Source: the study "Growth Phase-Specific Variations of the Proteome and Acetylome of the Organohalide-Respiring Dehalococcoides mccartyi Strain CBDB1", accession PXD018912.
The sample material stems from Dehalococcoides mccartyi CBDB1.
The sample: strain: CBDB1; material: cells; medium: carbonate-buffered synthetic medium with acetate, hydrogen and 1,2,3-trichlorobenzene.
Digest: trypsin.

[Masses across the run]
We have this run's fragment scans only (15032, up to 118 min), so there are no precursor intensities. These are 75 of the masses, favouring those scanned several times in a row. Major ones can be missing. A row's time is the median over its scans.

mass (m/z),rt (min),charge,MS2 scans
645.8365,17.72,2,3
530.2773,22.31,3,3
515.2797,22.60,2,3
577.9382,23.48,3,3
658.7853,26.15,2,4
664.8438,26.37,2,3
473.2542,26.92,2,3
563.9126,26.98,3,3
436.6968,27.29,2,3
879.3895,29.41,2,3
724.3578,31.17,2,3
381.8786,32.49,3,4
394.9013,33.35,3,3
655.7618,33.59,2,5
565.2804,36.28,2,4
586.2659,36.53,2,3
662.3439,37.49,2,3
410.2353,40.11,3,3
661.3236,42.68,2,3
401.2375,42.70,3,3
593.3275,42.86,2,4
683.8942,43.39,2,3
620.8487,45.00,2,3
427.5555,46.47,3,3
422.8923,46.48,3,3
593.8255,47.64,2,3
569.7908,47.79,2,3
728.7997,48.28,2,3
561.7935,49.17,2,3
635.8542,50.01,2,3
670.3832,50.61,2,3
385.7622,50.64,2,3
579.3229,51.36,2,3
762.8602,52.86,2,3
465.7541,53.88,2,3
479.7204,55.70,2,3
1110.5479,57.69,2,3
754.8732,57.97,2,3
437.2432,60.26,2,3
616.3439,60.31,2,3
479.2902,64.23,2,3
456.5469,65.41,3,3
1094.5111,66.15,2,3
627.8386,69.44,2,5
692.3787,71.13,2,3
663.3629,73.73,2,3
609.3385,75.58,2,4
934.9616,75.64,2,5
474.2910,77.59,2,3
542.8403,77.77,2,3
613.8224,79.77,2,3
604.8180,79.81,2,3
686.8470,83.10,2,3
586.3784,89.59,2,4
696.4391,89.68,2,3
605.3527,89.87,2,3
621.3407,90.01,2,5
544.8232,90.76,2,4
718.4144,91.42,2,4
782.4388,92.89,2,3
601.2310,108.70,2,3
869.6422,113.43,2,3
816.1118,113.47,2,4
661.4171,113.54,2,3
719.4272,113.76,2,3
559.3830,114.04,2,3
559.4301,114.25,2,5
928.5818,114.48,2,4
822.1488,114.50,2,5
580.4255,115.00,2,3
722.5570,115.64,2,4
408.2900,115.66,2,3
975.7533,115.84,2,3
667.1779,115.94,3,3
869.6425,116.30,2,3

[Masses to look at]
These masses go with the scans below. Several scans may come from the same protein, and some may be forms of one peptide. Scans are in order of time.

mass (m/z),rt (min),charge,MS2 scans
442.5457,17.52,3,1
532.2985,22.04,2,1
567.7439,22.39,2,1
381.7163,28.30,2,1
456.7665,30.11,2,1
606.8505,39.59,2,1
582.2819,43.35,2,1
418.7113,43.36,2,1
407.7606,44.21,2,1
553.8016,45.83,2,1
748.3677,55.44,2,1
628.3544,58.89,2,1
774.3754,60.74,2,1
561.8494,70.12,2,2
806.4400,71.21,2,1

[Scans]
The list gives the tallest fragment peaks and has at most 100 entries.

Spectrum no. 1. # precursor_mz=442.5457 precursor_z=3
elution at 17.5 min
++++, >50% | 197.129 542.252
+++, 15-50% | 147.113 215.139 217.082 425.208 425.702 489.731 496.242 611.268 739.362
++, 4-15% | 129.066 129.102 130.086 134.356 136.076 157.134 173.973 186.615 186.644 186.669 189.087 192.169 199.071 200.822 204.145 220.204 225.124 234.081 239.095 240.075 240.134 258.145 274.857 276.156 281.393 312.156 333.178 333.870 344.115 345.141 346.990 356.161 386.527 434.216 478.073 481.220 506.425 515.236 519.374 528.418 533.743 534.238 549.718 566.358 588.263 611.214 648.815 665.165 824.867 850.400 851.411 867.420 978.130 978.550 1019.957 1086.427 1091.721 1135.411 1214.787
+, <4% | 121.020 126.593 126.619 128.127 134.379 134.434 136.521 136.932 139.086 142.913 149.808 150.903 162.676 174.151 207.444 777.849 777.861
Peak assignments: y9++ = 542.252; y7-H2O++ = 425.208; y8-H2O++ = 489.731; y4+ = 496.242; y6+ = 739.362; a2+ = 215.139; y7-NH3++ = 425.702; SE internal = 217.082; y5+ = 611.268; y1+ = 147.113; SE-CO internal = 189.087; y3+ = 333.178; y1-H2O+ = 129.102; y7++ = 434.216; y9-NH3++ = 533.743; y1-NH3+ = 130.086; y7+ = 867.420; b2-H2O+ = 225.124; b3-H2O+ = 312.156; y2-H2O+ = 258.145; SEQ internal = 345.141; y7-NH3+ isotope = 851.411; y7-NH3+ = 850.400; y2+ = 276.156; SE-H2O internal = 199.071; imm Y = 136.076
Candidates:
1. EISEQKDYGEK: 0.99
Protein: ATP-dependent zinc metalloprotease FtsH (ftsH, A0A916KLW3)

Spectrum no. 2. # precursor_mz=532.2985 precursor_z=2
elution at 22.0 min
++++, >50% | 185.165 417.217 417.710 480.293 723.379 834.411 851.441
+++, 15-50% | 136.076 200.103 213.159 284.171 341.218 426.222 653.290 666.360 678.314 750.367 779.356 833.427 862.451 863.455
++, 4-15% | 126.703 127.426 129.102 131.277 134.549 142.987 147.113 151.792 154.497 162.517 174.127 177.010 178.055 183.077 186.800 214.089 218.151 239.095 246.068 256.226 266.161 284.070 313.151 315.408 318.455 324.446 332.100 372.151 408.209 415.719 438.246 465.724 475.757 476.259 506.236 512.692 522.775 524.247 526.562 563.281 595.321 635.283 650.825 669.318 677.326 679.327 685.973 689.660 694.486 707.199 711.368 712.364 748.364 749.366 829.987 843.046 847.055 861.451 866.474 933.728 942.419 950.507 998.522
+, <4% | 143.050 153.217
Peak assignments: y7+ = 723.379; a2+ = 185.165; y8-NH3++ = 417.710; y8-NH3+ = 834.411; y4+ = 480.293; y8-H2O++ = 417.217; y8+ = 851.441; y8++ = 426.222; b2+ = 213.159; y6+ = 666.360; y8-H2O+ = 833.427; b3+ = 341.218; y2+ = 284.171; QGAD internal = 372.151; y1-H2O+ = 129.102; y5+ = 595.321; y1+ = 147.113; y9++ = 475.757; y2-H2O+ = 266.161; y9+ = 950.507
Candidates:
1. LVQGADPVHK: 0.99
Protein: ATP-dependent zinc metalloprotease FtsH (ftsH, A0A916KLW3)
Another precursor seems to contribute: HAEVSEYTDNNTSK (3+, m/z 532.24): b5+ = 524.247; y5+ = 563.281; b6+ = 653.290; y7+ = 779.356; y8+ = 942.419

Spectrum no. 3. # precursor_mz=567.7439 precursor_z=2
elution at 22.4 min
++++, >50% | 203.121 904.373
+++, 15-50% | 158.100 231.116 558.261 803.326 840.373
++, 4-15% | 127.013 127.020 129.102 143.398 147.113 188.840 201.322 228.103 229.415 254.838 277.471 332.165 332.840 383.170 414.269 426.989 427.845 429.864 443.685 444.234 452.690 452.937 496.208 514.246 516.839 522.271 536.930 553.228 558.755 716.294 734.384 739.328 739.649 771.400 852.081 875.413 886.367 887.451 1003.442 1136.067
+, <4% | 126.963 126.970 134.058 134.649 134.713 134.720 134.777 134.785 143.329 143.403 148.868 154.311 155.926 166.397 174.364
Peak assignments: y8+ = 904.373; a2+ = 203.121; b2+ = 231.116; y8-CH4SO+ = 840.373; y7+ = 803.326; y7-CH4SO+ = 739.328; y5+ = 553.228; y6+ = 716.294; y9+ = 1003.442; b3+ = 332.165; y4+ = 496.208; y1-H2O+ = 129.102; y1+ = 147.113; y8-H2O++ = 443.685; y8-H2O+ = 886.367; y8++ = 452.690
Candidates:
1. MVTSYGM[+15.9949]SDK: 0.99
Protein: ATP-dependent zinc metalloprotease FtsH (ftsH, A0A916KLW3)

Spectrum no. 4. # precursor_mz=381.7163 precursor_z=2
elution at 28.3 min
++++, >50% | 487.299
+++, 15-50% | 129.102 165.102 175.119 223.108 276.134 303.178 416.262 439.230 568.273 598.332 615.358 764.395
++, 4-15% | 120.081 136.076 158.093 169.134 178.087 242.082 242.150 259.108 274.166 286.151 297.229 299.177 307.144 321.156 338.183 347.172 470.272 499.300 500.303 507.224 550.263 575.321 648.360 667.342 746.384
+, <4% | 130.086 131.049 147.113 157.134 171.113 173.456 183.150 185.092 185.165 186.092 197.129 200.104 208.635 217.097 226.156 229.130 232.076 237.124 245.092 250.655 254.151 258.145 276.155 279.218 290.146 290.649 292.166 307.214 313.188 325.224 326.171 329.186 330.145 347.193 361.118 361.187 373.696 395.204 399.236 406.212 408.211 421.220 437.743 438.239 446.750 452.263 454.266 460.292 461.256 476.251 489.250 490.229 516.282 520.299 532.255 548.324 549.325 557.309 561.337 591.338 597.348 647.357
Peak assignments: y5+ = 487.299; y6-NH3+ = 598.332; y1+ = 175.119; b2+ = 276.134; y6+ = 615.358; y4+ = 416.262; y3+ = 303.178; b2-NH3+ = 259.108; y3-NH3+ = 286.151; y1-NH3+ = 158.093; b3+ = 347.172; ALG internal = 242.150; y5-NH3+ = 470.272; imm F = 120.081; y2-NH3+ = 229.130; y4-NH3+ = 399.236; y4++ = 208.635; b3-NH3+ = 330.145; QAL internal = 313.188
Candidates:
1. FQALGAR: 0.99
Protein: ATP-dependent zinc metalloprotease FtsH (ftsH, A0A916KLW3)
Another precursor seems to contribute: SYKPVETYR (3+, m/z 381.53): y2+ = 338.183; y3+ = 439.230; b4+ = 476.251; y4+ = 568.273; b5+ = 575.321; y5+ = 667.342; y6+ = 764.395

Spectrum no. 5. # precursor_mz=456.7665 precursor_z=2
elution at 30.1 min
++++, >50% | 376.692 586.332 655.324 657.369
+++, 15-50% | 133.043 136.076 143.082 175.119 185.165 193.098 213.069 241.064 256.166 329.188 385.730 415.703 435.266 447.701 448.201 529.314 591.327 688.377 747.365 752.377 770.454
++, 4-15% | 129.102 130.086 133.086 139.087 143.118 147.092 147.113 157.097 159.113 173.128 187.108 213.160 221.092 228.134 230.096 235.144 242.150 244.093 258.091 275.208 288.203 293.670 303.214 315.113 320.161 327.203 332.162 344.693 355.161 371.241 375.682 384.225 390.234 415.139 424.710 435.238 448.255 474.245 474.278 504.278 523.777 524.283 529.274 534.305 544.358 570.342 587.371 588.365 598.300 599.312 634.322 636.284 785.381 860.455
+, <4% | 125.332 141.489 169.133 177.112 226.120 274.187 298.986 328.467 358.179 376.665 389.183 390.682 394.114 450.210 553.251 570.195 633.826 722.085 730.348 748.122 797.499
Peak assignments: y6+ = 657.369; y5+ = 586.332; y7++ = 385.730; b2+ = 256.166; y7+ = 770.454; y6++ = 329.188; b1+ = 143.082; y4+ = 529.314; b3+ = 327.203; y1-H2O+ = 129.102; y2+ = 303.214; y1+ = 147.113; prec-NH3++ = 448.255; y1-NH3+ = 130.086; y5++ = 293.670; IAG internal = 242.150; AGPE internal = 355.161; b4+ = 384.225; AGP internal = 226.120
Candidates:
1. [+43.0058]-VIAGPERK: 0.85
Protein: ATP-dependent zinc metalloprotease FtsH (ftsH, A0A916KLW3)

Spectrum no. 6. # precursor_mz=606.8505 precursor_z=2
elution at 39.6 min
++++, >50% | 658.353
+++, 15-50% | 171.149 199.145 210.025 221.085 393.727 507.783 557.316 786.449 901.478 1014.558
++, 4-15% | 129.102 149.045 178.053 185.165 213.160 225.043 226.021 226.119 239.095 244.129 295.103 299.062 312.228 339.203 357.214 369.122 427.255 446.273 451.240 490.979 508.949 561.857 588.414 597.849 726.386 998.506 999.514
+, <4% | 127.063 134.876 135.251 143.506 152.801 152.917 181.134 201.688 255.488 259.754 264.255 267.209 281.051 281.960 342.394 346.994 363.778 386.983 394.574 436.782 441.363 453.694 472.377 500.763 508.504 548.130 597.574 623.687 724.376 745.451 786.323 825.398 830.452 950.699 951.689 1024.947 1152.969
Peak assignments: y6+ = 658.353; y9++ = 507.783; y9+ = 1014.558; b2+ = 199.145; y8+ = 901.478; a2+ = 171.149; y7+ = 786.449; y7++ = 393.727; y10++ = 557.316; y4+ = 446.273; VL-CO internal = 185.165; b4+ = 427.255; DK internal = 244.129; b3+ = 312.228; y8++ = 451.240; LDK internal = 357.214; prec-H2O++ = 597.849; VL internal = 213.160; b2-H2O+ = 181.134
Candidates:
1. VVLDKPDITGR: 0.99
Protein: ATP-dependent zinc metalloprotease FtsH (ftsH, A0A916KLW3)

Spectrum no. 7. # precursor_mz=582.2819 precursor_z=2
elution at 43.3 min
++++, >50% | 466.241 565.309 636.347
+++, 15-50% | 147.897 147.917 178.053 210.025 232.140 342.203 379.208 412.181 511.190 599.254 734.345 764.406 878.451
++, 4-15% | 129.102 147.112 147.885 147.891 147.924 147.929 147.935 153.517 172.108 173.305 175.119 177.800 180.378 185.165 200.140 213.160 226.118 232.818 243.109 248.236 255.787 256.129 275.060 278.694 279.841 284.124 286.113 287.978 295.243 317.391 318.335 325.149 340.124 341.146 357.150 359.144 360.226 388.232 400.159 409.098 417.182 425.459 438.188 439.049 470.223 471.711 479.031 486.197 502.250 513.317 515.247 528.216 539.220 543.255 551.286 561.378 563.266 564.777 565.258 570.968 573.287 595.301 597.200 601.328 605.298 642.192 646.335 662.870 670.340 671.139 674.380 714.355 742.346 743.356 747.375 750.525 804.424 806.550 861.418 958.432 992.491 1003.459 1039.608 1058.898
Peak assignments: y4+ = 466.241; y6+ = 636.347; y5+ = 565.309; y8+ = 878.451; y7+ = 764.406; b6+ = 599.254; b5-NH3+ = 511.190; y2+ = 232.140; y3+ = 379.208; b4+ = 400.159; b5+ = 528.216; NNQ internal = 357.150; y7-NH3+ = 747.375; y9+ = 992.491; y1+ = 175.119; y8-NH3+ = 861.418; b3+ = 286.113
Candidates:
1. [+43.0058]-GANNQAVSFGR: 0.90
Protein: ATP-dependent zinc metalloprotease FtsH (ftsH, A0A916KLW3)

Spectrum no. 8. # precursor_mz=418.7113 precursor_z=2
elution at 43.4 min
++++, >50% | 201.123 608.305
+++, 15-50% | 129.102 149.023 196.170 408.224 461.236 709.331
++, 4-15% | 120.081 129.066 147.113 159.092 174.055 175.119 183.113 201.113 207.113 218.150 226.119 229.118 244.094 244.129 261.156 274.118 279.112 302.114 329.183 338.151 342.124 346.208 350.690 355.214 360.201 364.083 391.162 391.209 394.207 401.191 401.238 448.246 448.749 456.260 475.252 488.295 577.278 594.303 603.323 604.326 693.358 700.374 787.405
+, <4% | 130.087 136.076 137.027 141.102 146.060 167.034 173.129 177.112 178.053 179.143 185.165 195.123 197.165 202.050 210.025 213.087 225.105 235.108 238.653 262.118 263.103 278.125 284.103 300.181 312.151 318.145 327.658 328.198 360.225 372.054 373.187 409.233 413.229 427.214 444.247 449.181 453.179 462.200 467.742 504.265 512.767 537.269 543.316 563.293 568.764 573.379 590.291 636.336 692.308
Peak assignments: a2+ = 201.123; y5+ = 608.305; y4+ = 461.236; y1-H2O+ = 129.102; imm F = 120.081; FDQ internal = 391.162; y3+ = 346.208; y2+ = 218.150; b2+ = 229.118; y3-NH3+ = 329.183; y1+ = 147.113; y1-NH3+ = 130.087; y3-H2O+ = 328.198; FDQA internal = 462.200; y5-H2O+ = 590.291
Candidates:
1. DLFDQAK: 0.95
Protein: ATP-dependent zinc metalloprotease FtsH (ftsH, A0A916KLW3)

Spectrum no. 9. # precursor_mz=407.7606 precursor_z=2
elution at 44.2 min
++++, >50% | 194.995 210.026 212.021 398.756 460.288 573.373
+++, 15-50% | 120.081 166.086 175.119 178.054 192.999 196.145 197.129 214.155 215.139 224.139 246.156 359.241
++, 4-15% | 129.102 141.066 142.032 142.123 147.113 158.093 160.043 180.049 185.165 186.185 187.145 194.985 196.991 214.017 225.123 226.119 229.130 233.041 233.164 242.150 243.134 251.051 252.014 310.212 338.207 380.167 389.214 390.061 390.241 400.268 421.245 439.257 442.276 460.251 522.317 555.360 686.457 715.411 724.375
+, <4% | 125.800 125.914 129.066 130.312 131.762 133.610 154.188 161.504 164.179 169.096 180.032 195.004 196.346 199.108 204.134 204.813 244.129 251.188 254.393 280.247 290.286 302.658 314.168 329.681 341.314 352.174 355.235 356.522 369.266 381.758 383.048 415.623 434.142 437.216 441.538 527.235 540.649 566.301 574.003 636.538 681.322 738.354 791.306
Peak assignments: y5+ = 573.373; y4+ = 460.288; prec-H2O++ = 398.756; y3+ = 359.241; b2-H2O+ = 224.139; y1+ = 175.119; a2+ = 214.155; y2+ = 246.156; y6+ = 686.457; b2-NH3+ = 225.123; b2+ = 242.150; b4-NH3+ = 439.257; y5-H2O+ = 555.360; y4-H2O+ = 442.276; b3-NH3+ = 338.207; y2-NH3+ = 229.130; y1-NH3+ = 158.093; b3+ = 355.235
Candidates:
1. QLLTIAR: 0.99
Protein: ABC transporter, ATP-binding/permease protein (cbdbA1087, A0A916NVF4)

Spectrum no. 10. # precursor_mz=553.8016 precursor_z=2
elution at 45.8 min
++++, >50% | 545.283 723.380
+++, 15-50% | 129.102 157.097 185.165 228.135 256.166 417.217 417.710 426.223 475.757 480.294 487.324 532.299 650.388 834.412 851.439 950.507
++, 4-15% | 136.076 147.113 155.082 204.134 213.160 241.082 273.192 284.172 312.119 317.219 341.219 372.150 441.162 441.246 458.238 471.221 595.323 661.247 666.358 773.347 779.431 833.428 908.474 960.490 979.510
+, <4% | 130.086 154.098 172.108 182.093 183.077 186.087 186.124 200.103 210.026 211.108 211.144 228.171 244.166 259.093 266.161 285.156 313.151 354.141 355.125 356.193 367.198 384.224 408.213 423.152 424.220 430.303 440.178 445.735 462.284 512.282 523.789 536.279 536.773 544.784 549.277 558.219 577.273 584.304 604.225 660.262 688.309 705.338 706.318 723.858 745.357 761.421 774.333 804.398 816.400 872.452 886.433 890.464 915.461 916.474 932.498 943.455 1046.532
Against scan 2, the neutral mass is about 43.01 Da heavier. Shared peaks include scan 2's y4+, y5+, y6+, y7+, y8+, y8++, y9+ and y9++. Moved by the same mass: that scan's b2+ to 256.166, b3+ to 384.224.
Peak assignments: y7+ = 723.380; prec-NH3++ = 545.283; y8-NH3+ = 834.412; y4+ = 480.294; y8+ = 851.439; y8-NH3++ = 417.710; y9++ = 475.757; b1+ = 157.097; a1+ = 129.102; y8++ = 426.223; b2+ = 256.166; y8-H2O++ = 417.217; y9+ = 950.507; VQ internal = 228.135; y2+ = 284.172; y6+ = 666.358; y8-H2O+ = 833.428; y5+ = 595.323; y1+ = 147.113; b4+ = 441.246; QGAD internal = 372.150; b9+ = 960.490; a2+ = 228.171; y1-NH3+ = 130.086; y2-H2O+ = 266.161; b3+ = 384.224; VQG internal = 285.156; y4-H2O+ = 462.284; QG internal = 186.087; b5+ = 512.282; y9-H2O+ = 932.498; b4-NH3+ = 424.220; b3-NH3+ = 367.198; VQGA internal = 356.193
Candidates:
1. [+43.0058]-LVQGADPVHK: 0.75
Protein: ATP-dependent zinc metalloprotease FtsH (ftsH, A0A916KLW3), if the peptide is right

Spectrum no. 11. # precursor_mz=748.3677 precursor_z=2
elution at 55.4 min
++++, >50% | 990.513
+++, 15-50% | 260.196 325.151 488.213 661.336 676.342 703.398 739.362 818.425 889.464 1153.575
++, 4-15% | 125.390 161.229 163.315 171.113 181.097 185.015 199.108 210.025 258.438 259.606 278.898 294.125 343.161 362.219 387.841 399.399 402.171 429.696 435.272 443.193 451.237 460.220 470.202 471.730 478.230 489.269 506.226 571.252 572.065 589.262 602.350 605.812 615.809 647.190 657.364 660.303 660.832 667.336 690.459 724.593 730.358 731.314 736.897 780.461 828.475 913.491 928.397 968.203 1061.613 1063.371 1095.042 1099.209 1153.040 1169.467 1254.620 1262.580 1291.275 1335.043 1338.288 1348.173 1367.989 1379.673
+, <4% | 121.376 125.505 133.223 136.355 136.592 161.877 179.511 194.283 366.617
Peak assignments: y9+ = 990.513; y10+ = 1153.575; y8+ = 889.464; y12++ = 676.342; b4-H2O+ = 325.151; b5-H2O+ = 488.213; y7+ = 818.425; prec-H2O++ = 739.362; y6+ = 703.398; y2+ = 260.196; b4+ = 343.161; b5+ = 506.226; y11+ = 1254.620; y4+ = 489.269; y12-H2O++ = 667.336; PT-H2O internal = 181.097; PT-CO internal = 171.113; b6-H2O+ = 589.262; PT internal = 199.108; b7-H2O+ = 660.303; a5+ = 478.230; y5+ = 602.350
Candidates:
1. SGPTYTADTLNDLK: 0.99
Protein: Probable nicotinate-nucleotide adenylyltransferase (nadD, Q3ZW88)

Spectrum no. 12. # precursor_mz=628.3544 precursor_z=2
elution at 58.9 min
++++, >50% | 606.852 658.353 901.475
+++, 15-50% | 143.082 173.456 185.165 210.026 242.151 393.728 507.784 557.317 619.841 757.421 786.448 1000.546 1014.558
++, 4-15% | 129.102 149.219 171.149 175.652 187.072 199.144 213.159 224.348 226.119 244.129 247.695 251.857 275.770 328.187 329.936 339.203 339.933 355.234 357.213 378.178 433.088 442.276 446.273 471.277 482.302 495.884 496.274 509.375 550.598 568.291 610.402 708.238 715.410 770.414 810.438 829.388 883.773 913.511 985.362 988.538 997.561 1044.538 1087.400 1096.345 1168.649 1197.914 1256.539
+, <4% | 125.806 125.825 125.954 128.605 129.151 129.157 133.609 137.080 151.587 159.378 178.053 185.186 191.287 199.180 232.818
Compared with scan 6, the neutral mass is about 43.01 Da heavier. The peaks in common include scan 6's y4+, y6+, y7+, y7++, y8+, y9+, y9++ and y10++. Shifted by that mass: that scan's b2+ to 242.151, b3+ to 355.234.
Peak assignments: y6+ = 658.353; y8+ = 901.475; b2+ = 242.151; y10++ = 557.317; y9+ = 1014.558; prec-NH3++ = 619.841; y7+ = 786.448; VL-CO internal = 185.165; y7++ = 393.728; y9++ = 507.784; b1+ = 143.082; VL internal = 213.159; y4+ = 446.273; LDK internal = 357.213; DK internal = 244.129; VLD internal = 328.187; b3+ = 355.234; b7+ = 810.438; b6-H2O++ = 339.203
Candidates:
1. [+43.0058]-VVLDKPDITGR: 0.80
Protein: ATP-dependent zinc metalloprotease FtsH (ftsH, A0A916KLW3), if the peptide is right

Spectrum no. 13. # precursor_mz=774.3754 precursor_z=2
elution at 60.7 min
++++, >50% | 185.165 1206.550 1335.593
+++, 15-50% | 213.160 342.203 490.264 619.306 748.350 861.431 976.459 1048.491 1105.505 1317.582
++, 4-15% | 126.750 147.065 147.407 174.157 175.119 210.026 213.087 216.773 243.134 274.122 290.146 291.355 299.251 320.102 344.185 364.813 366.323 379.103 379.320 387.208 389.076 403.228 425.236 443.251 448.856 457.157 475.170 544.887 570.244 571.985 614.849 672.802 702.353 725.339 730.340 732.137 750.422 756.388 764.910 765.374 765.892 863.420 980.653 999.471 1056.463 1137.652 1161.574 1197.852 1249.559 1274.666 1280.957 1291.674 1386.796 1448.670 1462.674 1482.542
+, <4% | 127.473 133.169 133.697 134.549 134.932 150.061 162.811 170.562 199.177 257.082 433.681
Peak assignments: y11+ = 1335.593; a2+ = 185.165; y10+ = 1206.550; y8+ = 976.459; b2+ = 213.160; y6+ = 748.350; y9+ = 1105.505; y7+ = 861.431; y5+ = 619.306; b3+ = 342.203; y11-H2O+ = 1317.582; y4+ = 490.264; y2+ = 290.146; prec-H2O++ = 765.374; y6-H2O+ = 730.340; y3+ = 403.228; ETED internal = 475.170; y1+ = 175.119; y12+ = 1448.670; b4-H2O+ = 425.236; b4+ = 443.251; IE internal = 243.134
Candidates:
1. VIETEDLEESIDR: 0.99
Protein: ATP-dependent zinc metalloprotease FtsH (ftsH, A0A916KLW3)

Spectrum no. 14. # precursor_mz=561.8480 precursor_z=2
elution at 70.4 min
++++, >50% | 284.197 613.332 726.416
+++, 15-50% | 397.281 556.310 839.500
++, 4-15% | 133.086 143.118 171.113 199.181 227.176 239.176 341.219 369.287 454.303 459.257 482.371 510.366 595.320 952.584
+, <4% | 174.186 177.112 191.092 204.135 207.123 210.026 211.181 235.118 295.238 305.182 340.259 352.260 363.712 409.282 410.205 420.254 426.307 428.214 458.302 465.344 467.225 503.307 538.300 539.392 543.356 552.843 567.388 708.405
Peak assignments: y7+ = 613.332; y8+ = 726.416; b3+ = 284.197; y6+ = 556.310; b4+ = 397.281; y9+ = 839.500; a2+ = 143.118; a4+ = 369.287; IL internal = 227.176; IL-CO internal = 199.181; y10+ = 952.584; b2+ = 171.113; a5+ = 482.371; y7-H2O+ = 595.320; b5+ = 510.366; y5+ = 459.257; a6+ = 539.392; y8++ = 363.712; y6-H2O+ = 538.300; b6+ = 567.388; y8-H2O+ = 708.405; PPGTG internal = 410.205; y2+ = 204.135; prec-H2O++ = 552.843; ILL internal = 340.259; y3+ = 305.182; y9++ = 420.254
Candidates:
1. GILLIGPPGTGK: 0.99
Protein: ATP-dependent zinc metalloprotease FtsH (ftsH, A0A916KLW3)

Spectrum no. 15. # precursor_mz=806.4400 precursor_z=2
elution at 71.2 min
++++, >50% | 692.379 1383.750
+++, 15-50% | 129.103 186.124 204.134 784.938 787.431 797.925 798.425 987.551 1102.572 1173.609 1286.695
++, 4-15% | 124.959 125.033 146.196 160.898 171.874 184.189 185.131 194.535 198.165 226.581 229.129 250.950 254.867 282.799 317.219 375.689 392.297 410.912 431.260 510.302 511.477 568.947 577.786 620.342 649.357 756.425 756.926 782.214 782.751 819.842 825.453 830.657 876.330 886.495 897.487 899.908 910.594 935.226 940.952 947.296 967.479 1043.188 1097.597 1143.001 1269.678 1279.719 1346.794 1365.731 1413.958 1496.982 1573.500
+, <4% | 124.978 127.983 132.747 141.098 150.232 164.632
Peak assignments: y13+ = 1383.750; y13++ = 692.379; y2-H2O+ = 186.124; y1-H2O+ = 129.103; y11+ = 1173.609; y10+ = 1102.572; prec-NH3++ isotope = 798.425; y9+ = 987.551; y2+ = 204.134; prec-NH3++ = 797.925; y12+ = 1286.695; y7+ = 787.431; y14++ isotope = 756.926; b5+ = 510.302; y8+ = 886.495; y4+ = 431.260; b2+ = 229.129; y13-H2O+ = 1365.731; y14++ = 756.425; b8+ = 825.453; y3+ = 317.219; y12-NH3+ = 1269.678
Candidates:
1. [+43.0058]-GKPLADTVNLENLGK: 0.85
Protein: ATP-dependent zinc metalloprotease FtsH (ftsH, A0A916KLW3)

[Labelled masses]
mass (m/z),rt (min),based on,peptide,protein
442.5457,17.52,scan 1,EISEQKDYGEK,ftsH
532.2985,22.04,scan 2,LVQGADPVHK,ftsH
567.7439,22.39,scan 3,MVTSYGM[+15.9949]SDK,ftsH
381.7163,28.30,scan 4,FQALGAR,ftsH
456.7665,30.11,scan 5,[+43.0058]-VIAGPERK,ftsH
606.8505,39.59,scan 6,VVLDKPDITGR,ftsH
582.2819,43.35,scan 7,[+43.0058]-GANNQAVSFGR,ftsH
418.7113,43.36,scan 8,DLFDQAK,ftsH
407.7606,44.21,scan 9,QLLTIAR,"ABC transporter, ATP-binding/permease protein (A0A916NVF4)"
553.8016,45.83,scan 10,[+43.0058]-LVQGADPVHK (uncertain),"ftsH, if the peptide is right"
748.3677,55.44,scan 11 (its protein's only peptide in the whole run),SGPTYTADTLNDLK,nadD (rests on one peptide)
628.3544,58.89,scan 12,[+43.0058]-VVLDKPDITGR (uncertain),"ftsH, if the peptide is right"
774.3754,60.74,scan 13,VIETEDLEESIDR,ftsH
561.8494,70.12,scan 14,GILLIGPPGTGK,ftsH
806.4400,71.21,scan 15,[+43.0058]-GKPLADTVNLENLGK,ftsH

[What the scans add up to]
- Scans 1, 2, 3, 4, 5, 6, 7, 8, 13, 14 and 15: 11 peptides of ATP-dependent zinc metalloprotease FtsH (ftsH, A0A916KLW3). These scans cover residues 133-143, 184-190, 194-205, 242-248, 324-334, 344-358, 386-406, 431-440, 508-517 and 535-545 of its 608 residues. Scans 10 and 12 may belong here too.